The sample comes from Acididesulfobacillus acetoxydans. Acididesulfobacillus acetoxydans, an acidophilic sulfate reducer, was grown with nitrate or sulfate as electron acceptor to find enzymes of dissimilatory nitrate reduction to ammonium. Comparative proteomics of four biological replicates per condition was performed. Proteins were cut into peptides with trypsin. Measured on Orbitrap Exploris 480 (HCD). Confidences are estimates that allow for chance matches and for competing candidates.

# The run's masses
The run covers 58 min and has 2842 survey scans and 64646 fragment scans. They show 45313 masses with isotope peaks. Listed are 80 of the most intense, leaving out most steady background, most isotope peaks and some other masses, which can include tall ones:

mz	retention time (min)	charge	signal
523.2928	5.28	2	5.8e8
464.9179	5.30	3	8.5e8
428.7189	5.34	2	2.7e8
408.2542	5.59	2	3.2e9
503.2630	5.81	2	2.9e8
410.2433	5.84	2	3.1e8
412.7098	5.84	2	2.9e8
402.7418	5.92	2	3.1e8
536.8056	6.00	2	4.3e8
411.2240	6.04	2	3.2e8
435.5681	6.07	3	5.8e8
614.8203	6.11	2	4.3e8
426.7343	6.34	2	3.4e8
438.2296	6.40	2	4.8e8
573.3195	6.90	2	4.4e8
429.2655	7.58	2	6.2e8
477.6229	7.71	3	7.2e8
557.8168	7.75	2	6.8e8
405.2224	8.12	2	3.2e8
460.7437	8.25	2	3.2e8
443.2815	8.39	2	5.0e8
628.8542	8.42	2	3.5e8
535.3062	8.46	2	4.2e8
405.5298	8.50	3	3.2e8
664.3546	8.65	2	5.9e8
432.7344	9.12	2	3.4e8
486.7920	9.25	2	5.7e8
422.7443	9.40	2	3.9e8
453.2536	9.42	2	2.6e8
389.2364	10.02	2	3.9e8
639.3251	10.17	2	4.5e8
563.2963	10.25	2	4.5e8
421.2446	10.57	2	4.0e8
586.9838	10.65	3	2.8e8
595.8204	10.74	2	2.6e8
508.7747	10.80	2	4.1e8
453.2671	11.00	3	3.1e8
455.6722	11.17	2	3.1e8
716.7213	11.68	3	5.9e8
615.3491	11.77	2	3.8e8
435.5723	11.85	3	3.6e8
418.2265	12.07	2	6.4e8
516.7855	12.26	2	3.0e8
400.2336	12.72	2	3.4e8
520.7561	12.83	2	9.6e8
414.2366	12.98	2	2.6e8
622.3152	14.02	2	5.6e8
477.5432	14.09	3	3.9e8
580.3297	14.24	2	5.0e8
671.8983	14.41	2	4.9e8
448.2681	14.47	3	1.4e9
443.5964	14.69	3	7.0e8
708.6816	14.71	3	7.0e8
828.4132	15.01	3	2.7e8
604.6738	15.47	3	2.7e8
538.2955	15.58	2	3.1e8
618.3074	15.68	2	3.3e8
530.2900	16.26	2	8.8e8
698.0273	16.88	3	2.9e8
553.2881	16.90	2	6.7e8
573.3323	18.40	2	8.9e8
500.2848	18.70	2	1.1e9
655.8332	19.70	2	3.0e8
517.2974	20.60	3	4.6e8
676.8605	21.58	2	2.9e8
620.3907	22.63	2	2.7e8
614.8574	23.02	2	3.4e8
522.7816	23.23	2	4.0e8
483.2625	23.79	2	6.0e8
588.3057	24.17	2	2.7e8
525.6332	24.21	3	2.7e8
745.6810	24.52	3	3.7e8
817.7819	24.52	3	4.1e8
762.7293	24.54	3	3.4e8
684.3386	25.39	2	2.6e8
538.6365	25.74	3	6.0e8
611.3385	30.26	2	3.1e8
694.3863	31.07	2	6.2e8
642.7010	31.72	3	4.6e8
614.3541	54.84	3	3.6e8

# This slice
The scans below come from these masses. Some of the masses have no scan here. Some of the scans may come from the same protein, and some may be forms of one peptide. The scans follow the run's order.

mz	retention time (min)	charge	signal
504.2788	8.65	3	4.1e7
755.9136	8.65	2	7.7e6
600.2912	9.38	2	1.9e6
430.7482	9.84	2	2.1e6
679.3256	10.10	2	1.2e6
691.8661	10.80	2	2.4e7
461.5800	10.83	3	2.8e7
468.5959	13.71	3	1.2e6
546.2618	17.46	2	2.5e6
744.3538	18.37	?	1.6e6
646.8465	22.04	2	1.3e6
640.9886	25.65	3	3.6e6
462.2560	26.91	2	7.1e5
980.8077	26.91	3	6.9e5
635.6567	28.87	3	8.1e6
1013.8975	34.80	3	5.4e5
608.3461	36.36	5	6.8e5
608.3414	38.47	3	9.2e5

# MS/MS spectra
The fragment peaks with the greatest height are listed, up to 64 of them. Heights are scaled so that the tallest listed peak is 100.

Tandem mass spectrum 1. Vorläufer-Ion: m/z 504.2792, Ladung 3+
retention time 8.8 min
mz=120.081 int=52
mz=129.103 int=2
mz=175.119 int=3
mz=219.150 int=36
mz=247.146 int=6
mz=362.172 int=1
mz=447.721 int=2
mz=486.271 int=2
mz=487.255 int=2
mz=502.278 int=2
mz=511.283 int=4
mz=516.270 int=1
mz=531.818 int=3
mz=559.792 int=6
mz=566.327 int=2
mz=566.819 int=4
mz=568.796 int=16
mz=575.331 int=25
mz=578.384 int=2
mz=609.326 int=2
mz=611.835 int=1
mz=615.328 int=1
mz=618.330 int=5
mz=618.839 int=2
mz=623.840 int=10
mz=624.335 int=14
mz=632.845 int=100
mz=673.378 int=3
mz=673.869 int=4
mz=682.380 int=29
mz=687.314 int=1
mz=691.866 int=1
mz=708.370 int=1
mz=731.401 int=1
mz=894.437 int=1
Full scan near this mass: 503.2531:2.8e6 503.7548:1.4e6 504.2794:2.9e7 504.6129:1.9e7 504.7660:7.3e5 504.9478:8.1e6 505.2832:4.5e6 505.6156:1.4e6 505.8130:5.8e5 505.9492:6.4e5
Best match: FVDSGGRVDRFKK (probable)
Protein: Large ribosomal subunit protein bL31 (rpmE, A0A8S0W1R1)
Peak assignments: y11^2+ = 632.845; immonium F = 120.081; a2 = 219.150; y12^2+ = 682.380; y10^2+ = 575.331; y11-17^2+ = 624.335; y11-18^2+ = 623.840; b2 = 247.146; y12-17^2+ = 673.869; y10-17^2+ = 566.819; y9^2+ = 531.818; y12-18^2+ = 673.378; y1-18 = 129.103; y10-18^2+ = 566.327; y4 = 578.384; b3 = 362.172

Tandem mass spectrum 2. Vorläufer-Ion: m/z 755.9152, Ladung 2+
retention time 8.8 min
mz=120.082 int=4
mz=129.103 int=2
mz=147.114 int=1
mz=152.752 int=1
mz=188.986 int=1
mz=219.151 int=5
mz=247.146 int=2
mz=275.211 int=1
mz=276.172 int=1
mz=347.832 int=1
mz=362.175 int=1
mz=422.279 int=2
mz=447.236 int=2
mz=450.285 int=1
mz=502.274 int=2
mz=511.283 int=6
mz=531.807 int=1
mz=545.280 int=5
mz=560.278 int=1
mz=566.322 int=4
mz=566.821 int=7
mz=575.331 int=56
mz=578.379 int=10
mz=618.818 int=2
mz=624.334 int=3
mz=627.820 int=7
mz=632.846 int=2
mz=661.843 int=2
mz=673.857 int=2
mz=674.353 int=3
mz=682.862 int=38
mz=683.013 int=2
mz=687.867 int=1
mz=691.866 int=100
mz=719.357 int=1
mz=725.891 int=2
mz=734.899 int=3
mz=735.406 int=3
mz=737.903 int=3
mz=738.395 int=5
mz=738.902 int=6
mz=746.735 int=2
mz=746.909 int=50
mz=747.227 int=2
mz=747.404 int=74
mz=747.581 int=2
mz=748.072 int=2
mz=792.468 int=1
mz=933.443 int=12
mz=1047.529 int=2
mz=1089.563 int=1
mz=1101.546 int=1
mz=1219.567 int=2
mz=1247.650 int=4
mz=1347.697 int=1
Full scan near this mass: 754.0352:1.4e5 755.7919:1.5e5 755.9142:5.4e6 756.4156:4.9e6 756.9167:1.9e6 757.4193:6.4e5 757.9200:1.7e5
Same neutral mass as scan 1, in a different charge state and at about the same time. Shared peaks include that scan's b2, b3, y4, y9^2+, y10^2+ and y11^2+.
Best match: FVDSGGRVDRFKK (confident)
Protein: Large ribosomal subunit protein bL31 (rpmE, A0A8S0W1R1)
Peak assignments: prec-17^2+ = 747.404; y10^2+ = 575.331; prec-18^2+ = 746.909; b12^2+ = 682.862; b9 = 933.443; y4 = 578.379; y10-17^2+ = 566.821; b10^2+ = 545.280; a2 = 219.151; y10-18^2+ = 566.322; y11-17 = 1247.650; immonium F = 120.082; y11-17^2+ = 624.334; b12-17^2+ = 674.353; y11^2+ = 632.846; y1-18 = 129.103; b11^2+ = 618.818; b2 = 247.146; y3 = 422.279; b12-18^2+ = 673.857; b11-17 = 1219.567; b7 = 719.357; b3 = 362.175; y1 = 147.114; FK internal = 276.172; y9^2+ = 531.807; y6 = 792.468; b10 = 1089.563; y2 = 275.211; b12-17 = 1347.697

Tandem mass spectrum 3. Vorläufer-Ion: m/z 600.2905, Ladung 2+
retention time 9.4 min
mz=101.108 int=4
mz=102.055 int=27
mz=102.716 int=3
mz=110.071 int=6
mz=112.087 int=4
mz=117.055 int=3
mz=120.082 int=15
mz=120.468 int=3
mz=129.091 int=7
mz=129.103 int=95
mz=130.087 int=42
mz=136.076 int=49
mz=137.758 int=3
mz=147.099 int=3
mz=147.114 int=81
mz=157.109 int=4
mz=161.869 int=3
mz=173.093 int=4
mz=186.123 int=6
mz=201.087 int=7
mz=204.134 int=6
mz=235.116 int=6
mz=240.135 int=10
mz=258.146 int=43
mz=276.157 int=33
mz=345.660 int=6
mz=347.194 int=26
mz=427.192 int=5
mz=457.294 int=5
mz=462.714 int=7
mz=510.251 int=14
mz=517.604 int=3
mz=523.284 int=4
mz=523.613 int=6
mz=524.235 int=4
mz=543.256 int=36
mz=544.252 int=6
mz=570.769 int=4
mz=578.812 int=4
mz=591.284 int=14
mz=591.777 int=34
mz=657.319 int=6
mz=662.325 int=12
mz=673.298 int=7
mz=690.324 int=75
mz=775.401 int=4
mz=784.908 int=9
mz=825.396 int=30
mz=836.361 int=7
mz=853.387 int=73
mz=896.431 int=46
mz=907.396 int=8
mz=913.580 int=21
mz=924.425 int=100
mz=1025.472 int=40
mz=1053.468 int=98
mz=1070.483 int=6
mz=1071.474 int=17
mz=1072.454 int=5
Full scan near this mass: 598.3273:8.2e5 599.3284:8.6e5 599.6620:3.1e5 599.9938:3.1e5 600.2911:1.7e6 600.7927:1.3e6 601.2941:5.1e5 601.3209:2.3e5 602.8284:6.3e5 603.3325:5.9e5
Best match: REQEFYAEK (confident)
Protein: CxxC-x17-CxxC domain protein (DEACI_1344, A0A8S0XBB4)
Peak assignments: b7 = 924.425; b8 = 1053.468; y1-18 = 129.103; y1 = 147.114; b5 = 690.324; b6 = 853.387; immonium Y = 136.076; y7-18 = 896.431; y2-18 = 258.146; y1-17 = 130.087; y8-18 = 1025.472; b4 = 543.256; prec-17^2+ = 591.777; y2 = 276.157; a6 = 825.396; immonium E = 102.055; y3 = 347.194; immonium F = 120.082; y4 = 510.251; prec-18^2+ = 591.284; a5 = 662.325; b7-17 = 907.396; b5-17 = 673.298; b7^2+ = 462.714; AE internal = 201.087; b6-17 = 836.361; y5 = 657.319; b5^2+ = 345.660; b6^2+ = 427.192; immonium R-17 = 112.087; immonium K = 101.108; AE-28 internal = 173.093

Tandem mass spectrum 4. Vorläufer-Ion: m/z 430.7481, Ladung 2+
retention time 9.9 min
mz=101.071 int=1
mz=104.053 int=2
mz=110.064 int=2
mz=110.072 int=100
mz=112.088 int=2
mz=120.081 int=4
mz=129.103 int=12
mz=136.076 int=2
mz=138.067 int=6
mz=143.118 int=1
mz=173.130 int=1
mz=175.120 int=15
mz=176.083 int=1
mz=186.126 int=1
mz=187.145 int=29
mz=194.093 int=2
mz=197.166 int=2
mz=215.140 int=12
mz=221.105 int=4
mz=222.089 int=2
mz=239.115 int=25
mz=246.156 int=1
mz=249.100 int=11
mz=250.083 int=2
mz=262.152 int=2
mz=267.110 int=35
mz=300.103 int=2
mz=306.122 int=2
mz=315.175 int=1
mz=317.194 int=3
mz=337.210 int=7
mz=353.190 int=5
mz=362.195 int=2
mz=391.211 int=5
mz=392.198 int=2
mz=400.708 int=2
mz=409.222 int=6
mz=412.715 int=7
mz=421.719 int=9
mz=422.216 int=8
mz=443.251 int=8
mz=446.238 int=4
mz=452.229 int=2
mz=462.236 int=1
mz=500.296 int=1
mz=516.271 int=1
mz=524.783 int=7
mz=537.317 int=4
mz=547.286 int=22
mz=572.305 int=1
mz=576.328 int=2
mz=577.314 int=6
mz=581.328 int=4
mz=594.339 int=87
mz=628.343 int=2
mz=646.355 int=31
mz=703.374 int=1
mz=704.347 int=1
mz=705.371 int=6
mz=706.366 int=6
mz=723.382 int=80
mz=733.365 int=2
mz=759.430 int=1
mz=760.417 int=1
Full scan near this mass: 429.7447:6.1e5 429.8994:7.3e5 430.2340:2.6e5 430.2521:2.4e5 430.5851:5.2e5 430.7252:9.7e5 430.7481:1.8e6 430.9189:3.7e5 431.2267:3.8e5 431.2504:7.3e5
Best match: TLVTEAAR (confident)
Protein: Aldehyde oxidase and xanthine dehydrogenase, a/b hammerhead domain protein (DEACI_0286, A0A8S0WR06)
Peak assignments: y6 = 646.355; a2 = 187.145; y5 = 547.286; y1 = 175.120; b2 = 215.140; y4 = 446.238; y3 = 317.194; immonium R-17 = 112.088; y6-18 = 628.343; y2 = 246.156

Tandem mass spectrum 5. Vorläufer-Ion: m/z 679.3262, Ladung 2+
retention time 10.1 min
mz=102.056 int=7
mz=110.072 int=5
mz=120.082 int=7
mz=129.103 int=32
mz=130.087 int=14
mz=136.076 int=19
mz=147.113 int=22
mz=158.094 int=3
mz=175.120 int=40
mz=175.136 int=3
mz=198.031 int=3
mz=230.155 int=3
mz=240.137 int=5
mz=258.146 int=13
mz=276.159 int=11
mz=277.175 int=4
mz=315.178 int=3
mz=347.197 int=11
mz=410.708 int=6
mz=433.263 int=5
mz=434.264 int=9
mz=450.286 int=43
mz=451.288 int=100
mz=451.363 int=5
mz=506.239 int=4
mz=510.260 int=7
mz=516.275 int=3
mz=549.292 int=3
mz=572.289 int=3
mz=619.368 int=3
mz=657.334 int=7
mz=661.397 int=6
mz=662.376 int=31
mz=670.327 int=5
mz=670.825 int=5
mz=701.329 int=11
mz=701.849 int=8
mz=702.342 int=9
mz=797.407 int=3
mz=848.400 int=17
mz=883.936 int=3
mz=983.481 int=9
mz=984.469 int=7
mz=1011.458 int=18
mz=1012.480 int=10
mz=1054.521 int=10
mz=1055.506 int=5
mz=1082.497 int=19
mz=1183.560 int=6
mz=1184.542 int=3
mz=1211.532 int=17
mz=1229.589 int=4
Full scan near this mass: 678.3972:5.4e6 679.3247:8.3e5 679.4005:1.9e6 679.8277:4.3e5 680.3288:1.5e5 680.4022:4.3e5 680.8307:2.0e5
Against scan 3, the neutral mass is about 158.07 Da heavier. Shared peaks include scan 3's y1, y2, y3, y4 and y5. Moved by the same mass, divided by the ion's charge: scan 3's b4 to 701.329 (b6 here), b5 to 848.400 (b7 here), b6 to 1011.458 (b8 here), b6^2+ to 506.239 (b8^2+ here), b7 to 1082.497 (b9 here).
Best match: SAREQEFYAEK (confident)
Protein: CxxC-x17-CxxC domain protein (DEACI_1344, A0A8S0XBB4)
Peak assignments: y1-18 = 129.103; y1 = 147.113; b9 = 1082.497; immonium Y = 136.076; b8 = 1011.458; b10 = 1211.532; b7 = 848.400; y1-17 = 130.087; y2-18 = 258.146; b6 = 701.329; y3 = 347.197; y2 = 276.159; y5 = 657.334; immonium F = 120.082; y4 = 510.260; immonium E = 102.056; prec-17^2+ = 670.825; prec-18^2+ = 670.327; b8^2+ = 506.239; b5 = 572.289; b3 = 315.178

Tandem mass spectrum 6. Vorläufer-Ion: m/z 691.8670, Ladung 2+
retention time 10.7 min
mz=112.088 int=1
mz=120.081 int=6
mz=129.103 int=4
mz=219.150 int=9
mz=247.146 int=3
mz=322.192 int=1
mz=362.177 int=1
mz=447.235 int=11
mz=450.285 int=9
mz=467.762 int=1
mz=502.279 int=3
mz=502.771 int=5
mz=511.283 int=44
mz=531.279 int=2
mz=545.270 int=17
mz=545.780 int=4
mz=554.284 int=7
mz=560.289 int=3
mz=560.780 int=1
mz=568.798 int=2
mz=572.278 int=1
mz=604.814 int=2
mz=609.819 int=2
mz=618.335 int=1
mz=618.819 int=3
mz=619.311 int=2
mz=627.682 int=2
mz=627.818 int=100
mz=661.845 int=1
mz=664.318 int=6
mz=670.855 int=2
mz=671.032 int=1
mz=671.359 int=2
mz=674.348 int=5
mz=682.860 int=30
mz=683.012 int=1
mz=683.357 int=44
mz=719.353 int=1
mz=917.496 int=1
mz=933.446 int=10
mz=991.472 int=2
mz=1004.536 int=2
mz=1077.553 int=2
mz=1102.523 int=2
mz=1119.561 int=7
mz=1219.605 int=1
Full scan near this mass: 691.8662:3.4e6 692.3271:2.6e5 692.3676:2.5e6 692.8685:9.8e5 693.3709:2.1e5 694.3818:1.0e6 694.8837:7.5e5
Relative to scan 1, the neutral mass is about 128.10 Da lighter. Recurring here: that scan's b2 and b3. Moved by the same mass, divided by the ion's charge: scan 1's y4 to 450.285 (y3 here), y9^2+ to 467.762 (y8^2+ here), y10^2+ to 511.283 (y9^2+ here), y11^2+ to 568.798 (y10^2+ here), y12^2+ to 618.335 (y11^2+ here).
Best match: FVDSGGRVDRFK (confident)
Protein: Large ribosomal subunit protein bL31 (rpmE, A0A8S0W1R1)
Peak assignments: prec-17^2+ = 683.357; y9^2+ = 511.283; prec-18^2+ = 682.860; b10^2+ = 545.270; b9 = 933.446; y3 = 450.285; a2 = 219.150; y10-17 = 1119.561; immonium F = 120.081; y9-17^2+ = 502.771; y1-18 = 129.103; y9-18^2+ = 502.279; y10-17^2+ = 560.289; b11^2+ = 618.819; b2 = 247.146; y10^2+ = 568.798; y11-17^2+ = 609.819; y9-17 = 1004.536; y8-17 = 917.496; y11^2+ = 618.335; b3 = 362.177; immonium R-17 = 112.088; b11-17 = 1219.605; b7 = 719.353; y8^2+ = 467.762

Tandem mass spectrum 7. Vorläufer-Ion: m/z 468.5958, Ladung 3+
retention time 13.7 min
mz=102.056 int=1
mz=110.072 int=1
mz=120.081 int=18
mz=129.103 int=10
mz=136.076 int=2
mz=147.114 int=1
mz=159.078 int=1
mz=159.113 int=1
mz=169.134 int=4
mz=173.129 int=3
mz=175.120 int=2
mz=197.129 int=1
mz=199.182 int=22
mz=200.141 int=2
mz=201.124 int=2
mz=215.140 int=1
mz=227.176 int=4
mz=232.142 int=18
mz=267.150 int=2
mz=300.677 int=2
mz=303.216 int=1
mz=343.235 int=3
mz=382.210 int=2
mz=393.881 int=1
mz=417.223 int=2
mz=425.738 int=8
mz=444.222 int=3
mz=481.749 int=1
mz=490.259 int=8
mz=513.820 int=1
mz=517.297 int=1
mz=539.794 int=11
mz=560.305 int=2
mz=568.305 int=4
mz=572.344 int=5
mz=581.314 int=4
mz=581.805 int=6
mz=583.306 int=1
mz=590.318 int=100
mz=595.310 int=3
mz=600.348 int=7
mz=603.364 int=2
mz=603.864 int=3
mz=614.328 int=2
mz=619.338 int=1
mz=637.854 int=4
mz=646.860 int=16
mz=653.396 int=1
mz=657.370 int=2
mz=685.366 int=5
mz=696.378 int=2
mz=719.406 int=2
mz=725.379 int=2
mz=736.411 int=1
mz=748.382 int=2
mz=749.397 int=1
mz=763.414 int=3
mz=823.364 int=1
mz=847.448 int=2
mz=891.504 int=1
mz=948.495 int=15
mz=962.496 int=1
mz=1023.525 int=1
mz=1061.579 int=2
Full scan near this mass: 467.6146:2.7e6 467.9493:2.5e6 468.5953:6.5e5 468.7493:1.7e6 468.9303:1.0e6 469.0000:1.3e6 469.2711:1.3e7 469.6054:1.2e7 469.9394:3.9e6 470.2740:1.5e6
Best match: ALRGESAFGTAPVK (probable)
Protein: Aldehyde oxidase and xanthine dehydrogenase, a/b hammerhead domain protein (DEACI_0286, A0A8S0WR06)
Peak assignments: immonium F = 120.081; y1-18 = 129.103; b7 = 685.366; y6 = 572.344; y3 = 343.235; a7 = 657.370; b6 = 614.328; y7 = 719.406; y1 = 147.114; immonium E = 102.056
Apparently also in the isolation window: FFKSAEEAAKYPAEKR/4 at m/z 468.75, with y1 = 175.120; y2 = 303.216; b5 = 581.314; y5 = 600.348; y6 = 763.414; y7 = 891.504

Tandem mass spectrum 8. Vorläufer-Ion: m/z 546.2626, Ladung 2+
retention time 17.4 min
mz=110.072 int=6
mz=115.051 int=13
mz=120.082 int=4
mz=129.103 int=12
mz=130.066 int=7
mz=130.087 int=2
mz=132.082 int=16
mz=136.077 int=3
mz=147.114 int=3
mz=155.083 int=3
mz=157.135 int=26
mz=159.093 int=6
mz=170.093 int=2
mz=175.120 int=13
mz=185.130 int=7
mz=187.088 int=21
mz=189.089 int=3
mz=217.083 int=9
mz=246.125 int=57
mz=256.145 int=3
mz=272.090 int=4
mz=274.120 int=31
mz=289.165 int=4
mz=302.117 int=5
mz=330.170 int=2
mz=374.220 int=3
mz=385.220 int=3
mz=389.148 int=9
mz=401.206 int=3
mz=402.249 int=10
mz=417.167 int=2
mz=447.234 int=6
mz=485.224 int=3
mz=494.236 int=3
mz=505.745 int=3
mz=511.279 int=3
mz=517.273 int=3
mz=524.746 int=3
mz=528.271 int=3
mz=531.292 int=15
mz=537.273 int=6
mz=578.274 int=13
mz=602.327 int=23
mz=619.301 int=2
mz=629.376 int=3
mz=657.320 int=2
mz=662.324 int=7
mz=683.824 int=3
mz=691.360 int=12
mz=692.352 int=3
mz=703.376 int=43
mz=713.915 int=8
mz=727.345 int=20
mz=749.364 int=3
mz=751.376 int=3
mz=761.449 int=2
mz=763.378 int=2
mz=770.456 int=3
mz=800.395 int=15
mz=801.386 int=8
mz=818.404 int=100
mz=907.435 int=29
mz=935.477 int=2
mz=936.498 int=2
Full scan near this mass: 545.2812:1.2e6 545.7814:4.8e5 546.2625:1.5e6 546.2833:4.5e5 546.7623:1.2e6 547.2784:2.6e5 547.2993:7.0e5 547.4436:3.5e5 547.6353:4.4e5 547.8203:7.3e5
Best match: SWDTAEINR (confident)
Protein: Uncharacterized protein (DEACI_2648, A0A8S0VXJ7)
Peak assignments: y7 = 818.404; a2 = 246.125; y6 = 703.376; b2 = 274.120; y5 = 602.327; y7-18 = 800.395; y4 = 531.292; y1 = 175.120; y3 = 402.249; b3 = 389.148; DT internal = 217.083; y7-17 = 801.386; immonium W = 159.093; WD internal = 302.117; y2 = 289.165; y8-17^2+ = 494.236; y3-17 = 385.220; DT-28 internal = 189.089

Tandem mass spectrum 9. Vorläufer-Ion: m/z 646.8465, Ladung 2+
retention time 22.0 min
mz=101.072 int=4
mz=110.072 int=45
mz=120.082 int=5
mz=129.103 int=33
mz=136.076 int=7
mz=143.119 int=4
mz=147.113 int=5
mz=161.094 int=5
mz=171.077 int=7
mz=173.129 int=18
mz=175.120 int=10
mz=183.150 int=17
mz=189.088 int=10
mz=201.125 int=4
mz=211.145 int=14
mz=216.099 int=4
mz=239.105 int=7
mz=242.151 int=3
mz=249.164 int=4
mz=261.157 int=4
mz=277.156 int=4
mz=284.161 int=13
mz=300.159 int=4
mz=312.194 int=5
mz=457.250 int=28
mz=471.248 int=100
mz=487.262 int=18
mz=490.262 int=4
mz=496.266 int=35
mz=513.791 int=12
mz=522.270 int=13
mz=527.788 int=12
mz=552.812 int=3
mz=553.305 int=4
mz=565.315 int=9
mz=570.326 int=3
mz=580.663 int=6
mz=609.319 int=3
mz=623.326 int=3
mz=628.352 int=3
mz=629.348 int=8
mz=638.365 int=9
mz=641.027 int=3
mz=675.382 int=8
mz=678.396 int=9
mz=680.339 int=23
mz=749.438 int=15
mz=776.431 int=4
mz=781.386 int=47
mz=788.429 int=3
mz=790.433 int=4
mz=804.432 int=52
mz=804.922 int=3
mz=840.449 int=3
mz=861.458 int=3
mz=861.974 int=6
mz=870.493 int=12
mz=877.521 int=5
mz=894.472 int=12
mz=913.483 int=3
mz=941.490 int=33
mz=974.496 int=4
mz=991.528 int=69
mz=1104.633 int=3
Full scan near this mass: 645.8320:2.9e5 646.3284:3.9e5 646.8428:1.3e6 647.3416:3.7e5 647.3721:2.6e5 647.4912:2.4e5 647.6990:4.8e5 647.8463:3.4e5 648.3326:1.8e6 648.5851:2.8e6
Best match: TSLPLTGTPYSR (confident)
Protein: Aldehyde oxidase and xanthine dehydrogenase, a/b hammerhead domain protein (DEACI_0286, A0A8S0WR06)
Peak assignments: y9 = 991.528; y7 = 781.386; y9^2+ = 496.266; y6 = 680.339; y9-18^2+ = 487.262; b3-18 = 284.161; y4 = 522.270; y8 = 894.472; b2 = 189.088; y1 = 175.120; immonium Y = 136.076; b2-18 = 171.077; a2 = 161.094; PLT internal = 312.194; y9-17 = 974.496; y10^2+ = 552.812

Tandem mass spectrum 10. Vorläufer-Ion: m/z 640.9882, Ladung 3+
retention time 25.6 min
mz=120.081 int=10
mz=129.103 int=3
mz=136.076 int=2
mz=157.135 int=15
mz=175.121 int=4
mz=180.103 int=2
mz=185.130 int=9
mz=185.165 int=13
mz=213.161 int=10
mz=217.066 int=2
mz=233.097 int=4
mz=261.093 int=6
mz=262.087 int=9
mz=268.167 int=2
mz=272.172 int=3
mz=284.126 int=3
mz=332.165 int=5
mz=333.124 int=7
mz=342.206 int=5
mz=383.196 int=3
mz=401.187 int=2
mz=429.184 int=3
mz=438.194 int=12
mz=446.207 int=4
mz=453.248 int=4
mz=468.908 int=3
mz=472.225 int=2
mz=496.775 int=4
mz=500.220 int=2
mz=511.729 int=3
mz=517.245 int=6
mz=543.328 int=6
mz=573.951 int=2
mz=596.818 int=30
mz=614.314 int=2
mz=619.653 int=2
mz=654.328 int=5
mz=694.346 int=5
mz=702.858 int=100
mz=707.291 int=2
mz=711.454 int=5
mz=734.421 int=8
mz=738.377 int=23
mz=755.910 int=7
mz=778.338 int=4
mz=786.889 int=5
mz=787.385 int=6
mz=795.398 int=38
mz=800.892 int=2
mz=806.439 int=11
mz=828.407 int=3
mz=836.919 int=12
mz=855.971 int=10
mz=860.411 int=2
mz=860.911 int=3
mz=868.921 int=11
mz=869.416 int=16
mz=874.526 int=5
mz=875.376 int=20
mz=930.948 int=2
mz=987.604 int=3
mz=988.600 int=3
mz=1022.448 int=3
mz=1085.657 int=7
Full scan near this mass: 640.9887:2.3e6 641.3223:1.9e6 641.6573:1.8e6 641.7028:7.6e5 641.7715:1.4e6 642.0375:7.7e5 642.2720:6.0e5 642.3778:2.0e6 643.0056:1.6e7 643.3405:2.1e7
Best match: ALM(ox)NAPDAENGFFRVPR (confident)
Protein: Aspartyl/glutamyl-tRNA(Asn/Gln) amidotransferase subunit C (gatC, A0A8S0XCF6)
Peak assignments: y12^2+ = 702.858; y14^2+ = 795.398; y10^2+ = 596.818; y13^2+ = 738.377; y15^2+ isotope = 869.416; a2 = 157.135; y15-64^2+ = 836.919; y15^2+ = 868.921; immonium F = 120.081; M(ox)N internal = 262.087; b2 = 185.130; M(ox)NA internal = 333.124; b5 = 517.245; y14-17^2+ isotope = 787.385; y11^2+ = 654.328; b3 = 332.165; y14-17^2+ = 786.889; y12-17^2+ = 694.346; y1 = 175.121; y8^2+ = 496.775; b4 = 446.207; b5-64 = 453.248; APD internal = 284.126; b4-17 = 429.184; y2 = 272.172; y15-17^2+ isotope = 860.911; b3-64 = 268.167; b5-17 = 500.220; prec-64^3+ = 619.653; y15-17^2+ = 860.411

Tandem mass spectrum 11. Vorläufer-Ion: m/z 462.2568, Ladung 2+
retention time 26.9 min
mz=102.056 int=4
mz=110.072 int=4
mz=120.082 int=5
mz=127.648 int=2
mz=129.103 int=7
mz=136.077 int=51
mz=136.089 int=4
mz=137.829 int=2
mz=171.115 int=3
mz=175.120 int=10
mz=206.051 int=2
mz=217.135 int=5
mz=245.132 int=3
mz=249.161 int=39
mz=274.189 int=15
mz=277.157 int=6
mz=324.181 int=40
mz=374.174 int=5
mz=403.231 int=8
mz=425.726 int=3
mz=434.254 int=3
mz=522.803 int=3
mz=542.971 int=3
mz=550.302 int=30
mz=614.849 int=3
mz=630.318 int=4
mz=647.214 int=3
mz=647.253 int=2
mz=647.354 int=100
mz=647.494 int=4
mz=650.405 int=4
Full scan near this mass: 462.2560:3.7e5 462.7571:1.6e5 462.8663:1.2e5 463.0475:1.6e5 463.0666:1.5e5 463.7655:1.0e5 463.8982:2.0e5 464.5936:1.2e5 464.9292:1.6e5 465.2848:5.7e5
Best match: YLPFEVR (confident)
Protein: Biotinyl protein ligase (BPL) and lipoyl protein ligase (LPL), catalytic domain (DEACI_0158, A0A8S0W555)
Peak assignments: y5 = 647.354; immonium Y = 136.077; y5^2+ = 324.181; a2 = 249.161; y4 = 550.302; y2 = 274.189; y1 = 175.120; y3 = 403.231; b2 = 277.157; PFE internal = 374.174; PF-28 internal = 217.135; immonium F = 120.082; immonium E = 102.056; PF internal = 245.132

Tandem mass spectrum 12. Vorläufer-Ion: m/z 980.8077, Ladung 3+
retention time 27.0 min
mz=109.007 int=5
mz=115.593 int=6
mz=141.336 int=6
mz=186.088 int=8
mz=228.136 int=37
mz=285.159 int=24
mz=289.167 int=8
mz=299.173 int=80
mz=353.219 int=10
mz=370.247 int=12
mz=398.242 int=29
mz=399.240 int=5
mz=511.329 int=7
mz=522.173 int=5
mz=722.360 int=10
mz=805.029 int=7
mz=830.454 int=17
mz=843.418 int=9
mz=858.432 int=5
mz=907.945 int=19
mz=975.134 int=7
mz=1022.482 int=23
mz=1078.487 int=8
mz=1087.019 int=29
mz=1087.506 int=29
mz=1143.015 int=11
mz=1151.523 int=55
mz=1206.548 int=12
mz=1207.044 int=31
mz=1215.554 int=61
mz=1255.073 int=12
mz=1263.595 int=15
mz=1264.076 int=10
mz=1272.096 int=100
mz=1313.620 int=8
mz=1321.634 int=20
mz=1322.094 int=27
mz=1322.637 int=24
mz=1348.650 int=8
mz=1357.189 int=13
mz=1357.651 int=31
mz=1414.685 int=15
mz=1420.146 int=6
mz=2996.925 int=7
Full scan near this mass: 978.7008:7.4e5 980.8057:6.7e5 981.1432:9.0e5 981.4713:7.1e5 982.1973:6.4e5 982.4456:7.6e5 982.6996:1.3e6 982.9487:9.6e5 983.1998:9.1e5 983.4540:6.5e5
Best match: INAVLQEENDELEQENRELQQENR (probable)
Protein: Uncharacterized protein (DEACI_2648, A0A8S0VXJ7)
Peak assignments: y20^2+ = 1272.096; b3 = 299.173; y19^2+ = 1215.554; y18^2+ = 1151.523; b2 = 228.136; y19-17^2+ = 1207.044; b4 = 398.242; NAV internal = 285.159; y16^2+ = 1022.482; y21^2+ = 1321.634; y14^2+ = 907.945; y20-17^2+ = 1263.595; y19-18^2+ = 1206.548; a4 = 370.247; y18-17^2+ = 1143.015; y11^2+ = 722.360; y13^2+ = 843.418; y2 = 289.167; y22-17^2+ = 1348.650; NA internal = 186.088; y17-17^2+ = 1078.487; b5 = 511.329; prec-17^3+ = 975.134; REL internal = 399.240

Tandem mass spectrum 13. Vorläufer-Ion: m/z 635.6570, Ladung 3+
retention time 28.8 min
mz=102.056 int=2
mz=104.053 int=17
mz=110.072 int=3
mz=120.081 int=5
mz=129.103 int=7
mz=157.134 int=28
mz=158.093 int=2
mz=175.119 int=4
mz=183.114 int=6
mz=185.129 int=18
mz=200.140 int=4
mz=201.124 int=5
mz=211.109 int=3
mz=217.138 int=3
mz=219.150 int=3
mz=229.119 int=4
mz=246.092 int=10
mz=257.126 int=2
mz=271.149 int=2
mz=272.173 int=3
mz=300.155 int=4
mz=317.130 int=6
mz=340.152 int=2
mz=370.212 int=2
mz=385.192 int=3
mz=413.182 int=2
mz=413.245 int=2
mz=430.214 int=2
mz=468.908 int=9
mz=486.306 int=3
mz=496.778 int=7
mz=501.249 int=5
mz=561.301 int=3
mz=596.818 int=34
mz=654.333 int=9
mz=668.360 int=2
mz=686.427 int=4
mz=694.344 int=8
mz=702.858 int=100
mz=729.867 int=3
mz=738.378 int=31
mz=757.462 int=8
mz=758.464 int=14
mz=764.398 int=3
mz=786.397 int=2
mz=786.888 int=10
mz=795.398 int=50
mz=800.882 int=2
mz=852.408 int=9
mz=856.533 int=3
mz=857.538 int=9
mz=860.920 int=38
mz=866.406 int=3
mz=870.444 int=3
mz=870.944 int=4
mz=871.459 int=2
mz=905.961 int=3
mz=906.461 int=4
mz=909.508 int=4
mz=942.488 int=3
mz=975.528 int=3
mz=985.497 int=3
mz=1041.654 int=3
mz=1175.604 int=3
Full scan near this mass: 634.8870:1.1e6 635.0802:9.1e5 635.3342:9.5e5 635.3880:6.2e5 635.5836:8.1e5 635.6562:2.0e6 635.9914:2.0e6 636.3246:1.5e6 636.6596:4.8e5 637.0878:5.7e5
Compared with scan 10, the neutral mass is about 15.99 Da lighter. Shared peaks include scan 10's y1, y2, y8^2+, y10^2+, y11^2+, y12^2+, y13^2+ and y14^2+. Shifted by that mass, divided by the ion's charge: that scan's b4 to 430.214, b5 to 501.249, y15^2+ to 860.920.
Best match: ALMNAPDAENGFFRVPR (confident)
Protein: Aspartyl/glutamyl-tRNA(Asn/Gln) amidotransferase subunit C (gatC, A0A8S0XCF6)
Peak assignments: y12^2+ = 702.858; y14^2+ = 795.398; y15^2+ = 860.920; y10^2+ = 596.818; y13^2+ = 738.378; a2 = 157.134; b2 = 185.129; immonium M = 104.053; MN internal = 246.092; y14-17^2+ = 786.888; y15-17^2+ = 852.408; y11^2+ = 654.333; y12-17^2+ = 694.344; y8^2+ = 496.778; MNA internal = 317.130; immonium F = 120.081; b5 = 501.249; y1 = 175.119; y2 = 272.173; y9^2+ = 561.301; y8-17 = 975.528; y13-17^2+ = 729.867; y10-17 = 1175.604; b4 = 430.214; y1-17 = 158.093; y14-18^2+ = 786.397; immonium E = 102.056
Apparently also in the isolation window: EVALVASIPITR/2 at m/z 634.89, with b2 = 229.119; b3 = 300.155; b4 = 413.245; y4 = 486.306; y6 = 686.427; y7 = 757.462; y8 = 856.533

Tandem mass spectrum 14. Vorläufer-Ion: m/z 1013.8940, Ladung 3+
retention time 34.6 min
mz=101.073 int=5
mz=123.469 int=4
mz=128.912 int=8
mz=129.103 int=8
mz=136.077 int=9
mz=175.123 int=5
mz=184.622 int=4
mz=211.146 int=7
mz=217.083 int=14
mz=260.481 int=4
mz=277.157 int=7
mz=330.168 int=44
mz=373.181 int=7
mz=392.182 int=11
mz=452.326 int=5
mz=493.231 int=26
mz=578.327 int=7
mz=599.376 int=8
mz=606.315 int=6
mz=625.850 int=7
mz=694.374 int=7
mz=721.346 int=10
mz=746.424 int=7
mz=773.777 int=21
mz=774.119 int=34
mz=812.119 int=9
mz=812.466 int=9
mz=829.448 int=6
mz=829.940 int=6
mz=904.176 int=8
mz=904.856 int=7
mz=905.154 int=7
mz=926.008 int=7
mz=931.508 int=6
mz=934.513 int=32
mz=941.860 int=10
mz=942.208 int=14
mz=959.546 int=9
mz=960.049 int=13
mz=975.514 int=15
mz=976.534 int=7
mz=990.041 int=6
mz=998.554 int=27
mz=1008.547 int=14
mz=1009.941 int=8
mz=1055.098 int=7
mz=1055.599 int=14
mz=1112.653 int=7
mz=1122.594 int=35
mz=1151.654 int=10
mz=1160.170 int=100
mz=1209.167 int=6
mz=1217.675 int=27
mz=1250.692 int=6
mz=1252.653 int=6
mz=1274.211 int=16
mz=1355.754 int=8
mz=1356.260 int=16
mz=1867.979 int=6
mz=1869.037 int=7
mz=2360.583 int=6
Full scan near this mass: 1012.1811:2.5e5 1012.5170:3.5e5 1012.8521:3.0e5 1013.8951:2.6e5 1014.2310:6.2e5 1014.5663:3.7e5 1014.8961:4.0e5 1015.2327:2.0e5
Best match: TDIYLDPLIKPLGVNHKFGAEVLETTR (confident)
Protein: Pterin binding enzyme (DEACI_0769, A0A8S0Y358)
Peak assignments: y21^2+ = 1160.170; b3 = 330.168; y10 = 1122.594; y17^2+ = 934.513; y22^2+ = 1217.675; y18^2+ = 998.554; b4 = 493.231; y24^2+ isotope = 1356.260; y23^2+ = 1274.211; y9 = 975.514; y19^2+ isotope = 1055.599; b2 = 217.083; b17^2+ isotope = 960.049; DIY internal = 392.182; y21-17^2+ = 1151.654; b6 = 721.346; b17^2+ = 959.546; immonium Y = 136.077; y24^3+ = 904.176; y24^2+ = 1355.754; b10-17^2+ = 578.327; PL internal = 211.146; IY internal = 277.157; y11^2+ = 625.850; y19^2+ = 1055.098; y17-17^2+ = 926.008; y12^2+ = 694.374; y11 = 1250.692; y22-17^2+ = 1209.167; b5 = 606.315; y18-17^2+ = 990.041; y15^2+ = 829.448; PLIK internal = 452.326

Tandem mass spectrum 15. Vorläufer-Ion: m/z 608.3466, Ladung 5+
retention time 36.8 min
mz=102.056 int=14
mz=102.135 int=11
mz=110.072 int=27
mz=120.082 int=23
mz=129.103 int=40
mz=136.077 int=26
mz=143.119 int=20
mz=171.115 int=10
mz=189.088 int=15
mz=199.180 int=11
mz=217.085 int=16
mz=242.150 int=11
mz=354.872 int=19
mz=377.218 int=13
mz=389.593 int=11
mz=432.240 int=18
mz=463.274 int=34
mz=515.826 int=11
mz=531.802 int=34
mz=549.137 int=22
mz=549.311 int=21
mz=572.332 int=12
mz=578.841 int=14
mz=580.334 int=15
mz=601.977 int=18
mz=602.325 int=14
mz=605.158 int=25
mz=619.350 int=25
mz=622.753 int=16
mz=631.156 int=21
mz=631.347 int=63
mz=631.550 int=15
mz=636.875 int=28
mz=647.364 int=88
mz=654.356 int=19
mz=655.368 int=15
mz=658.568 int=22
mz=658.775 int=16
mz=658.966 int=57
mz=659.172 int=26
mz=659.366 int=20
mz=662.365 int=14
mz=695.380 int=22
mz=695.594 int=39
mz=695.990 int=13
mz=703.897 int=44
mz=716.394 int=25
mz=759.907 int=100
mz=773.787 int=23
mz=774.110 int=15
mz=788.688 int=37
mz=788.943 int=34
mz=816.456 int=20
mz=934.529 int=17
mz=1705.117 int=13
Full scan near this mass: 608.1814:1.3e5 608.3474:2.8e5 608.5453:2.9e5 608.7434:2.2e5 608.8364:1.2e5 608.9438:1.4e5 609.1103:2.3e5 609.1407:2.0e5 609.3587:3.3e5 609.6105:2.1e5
Best match: LLRERYPEVHIISGLSNVSFGLPERR (possible)
Protein: Pterin binding enzyme (DEACI_0769, A0A8S0Y358), if the peptide is right
Peak assignments: y14^2+ = 759.907; b10^2+ = 647.364; y11^2+ = 631.347; b11^2+ = 703.897; immonium H = 110.072; immonium Y = 136.077; y13^2+ = 716.394; immonium F = 120.082; b11-17^2+ = 695.380; y15^2+ = 816.456; b9^2+ = 578.841; immonium E = 102.056; a2 = 199.180

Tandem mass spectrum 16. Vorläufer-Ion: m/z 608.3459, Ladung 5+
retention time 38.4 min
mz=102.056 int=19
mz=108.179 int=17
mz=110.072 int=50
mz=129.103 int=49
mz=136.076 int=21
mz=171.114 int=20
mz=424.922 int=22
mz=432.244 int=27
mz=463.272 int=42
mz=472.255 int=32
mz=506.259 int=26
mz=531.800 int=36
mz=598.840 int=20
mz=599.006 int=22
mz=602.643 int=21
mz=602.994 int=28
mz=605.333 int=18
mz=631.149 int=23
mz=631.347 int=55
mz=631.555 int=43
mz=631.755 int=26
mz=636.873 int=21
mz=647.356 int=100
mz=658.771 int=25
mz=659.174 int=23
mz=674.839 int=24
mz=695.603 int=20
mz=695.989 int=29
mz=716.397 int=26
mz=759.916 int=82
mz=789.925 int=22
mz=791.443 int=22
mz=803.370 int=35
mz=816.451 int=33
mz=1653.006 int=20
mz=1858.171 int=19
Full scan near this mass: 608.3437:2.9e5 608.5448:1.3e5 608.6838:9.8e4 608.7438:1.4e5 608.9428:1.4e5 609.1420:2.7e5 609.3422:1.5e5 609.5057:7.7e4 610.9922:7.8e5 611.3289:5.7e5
Best match: LLRERYPEVHIISGLSNVSFGLPERR (possible)
Protein: Pterin binding enzyme (DEACI_0769, A0A8S0Y358), if the peptide is right
Peak assignments: b10^2+ = 647.356; y14^2+ = 759.916; y11^2+ = 631.347; immonium H = 110.072; y15^2+ = 816.451; y8-18^2+ = 472.255; y13^2+ = 716.397; immonium Y = 136.076; immonium E = 102.056

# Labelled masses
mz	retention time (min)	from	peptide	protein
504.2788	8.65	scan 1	FVDSGGRVDRFKK	rpmE
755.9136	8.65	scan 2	FVDSGGRVDRFKK	rpmE
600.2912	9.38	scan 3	REQEFYAEK	CxxC-x17-CxxC domain protein (A0A8S0XBB4)
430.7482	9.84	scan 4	TLVTEAAR	Aldehyde oxidase and xanthine dehydrogenase, a/b hammerhead domain protein (A0A8S0WR06)
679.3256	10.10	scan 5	SAREQEFYAEK	CxxC-x17-CxxC domain protein (A0A8S0XBB4)
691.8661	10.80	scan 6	FVDSGGRVDRFK	rpmE
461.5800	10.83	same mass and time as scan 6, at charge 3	FVDSGGRVDRFK	rpmE
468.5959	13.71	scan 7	ALRGESAFGTAPVK	Aldehyde oxidase and xanthine dehydrogenase, a/b hammerhead domain protein (A0A8S0WR06)
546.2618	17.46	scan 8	SWDTAEINR	Uncharacterized protein (A0A8S0VXJ7)
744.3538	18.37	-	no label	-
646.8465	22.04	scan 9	TSLPLTGTPYSR	Aldehyde oxidase and xanthine dehydrogenase, a/b hammerhead domain protein (A0A8S0WR06)
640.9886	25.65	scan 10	ALM(ox)NAPDAENGFFRVPR	gatC
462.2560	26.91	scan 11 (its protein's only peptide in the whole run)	YLPFEVR	Biotinyl protein ligase (BPL) and lipoyl protein ligase (LPL), catalytic domain (A0A8S0W555) (rests on one peptide)
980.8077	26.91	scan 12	INAVLQEENDELEQENRELQQENR	Uncharacterized protein (A0A8S0VXJ7)
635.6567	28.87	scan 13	ALMNAPDAENGFFRVPR	gatC
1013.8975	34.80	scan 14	TDIYLDPLIKPLGVNHKFGAEVLETTR	Pterin binding enzyme (A0A8S0Y358)
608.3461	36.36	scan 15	LLRERYPEVHIISGLSNVSFGLPERR (uncertain)	Pterin binding enzyme (A0A8S0Y358), if the peptide is right
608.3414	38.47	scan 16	LLRERYPEVHIISGLSNVSFGLPERR (uncertain)	Pterin binding enzyme (A0A8S0Y358), if the peptide is right

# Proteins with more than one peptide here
- Scans 1, 2 and 6: 2 peptides of Large ribosomal subunit protein bL31 (rpmE, A0A8S0W1R1). These scans cover residues 49-61 of its 66 residues.
- Scans 3 and 5: 2 peptides of CxxC-x17-CxxC domain protein (DEACI_1344, A0A8S0XBB4). These scans cover residues 19-29 of its 100 residues.
- Scans 4, 7 and 9: 3 peptides of Aldehyde oxidase and xanthine dehydrogenase, a/b hammerhead domain protein (DEACI_0286, A0A8S0WR06). These scans cover residues 146-159, 207-214 and 838-849 of its 882 residues.
- Scans 8 and 12: 2 peptides of Uncharacterized protein (DEACI_2648, A0A8S0VXJ7). These scans cover residues 39-47 and 59-82 of its 105 residues.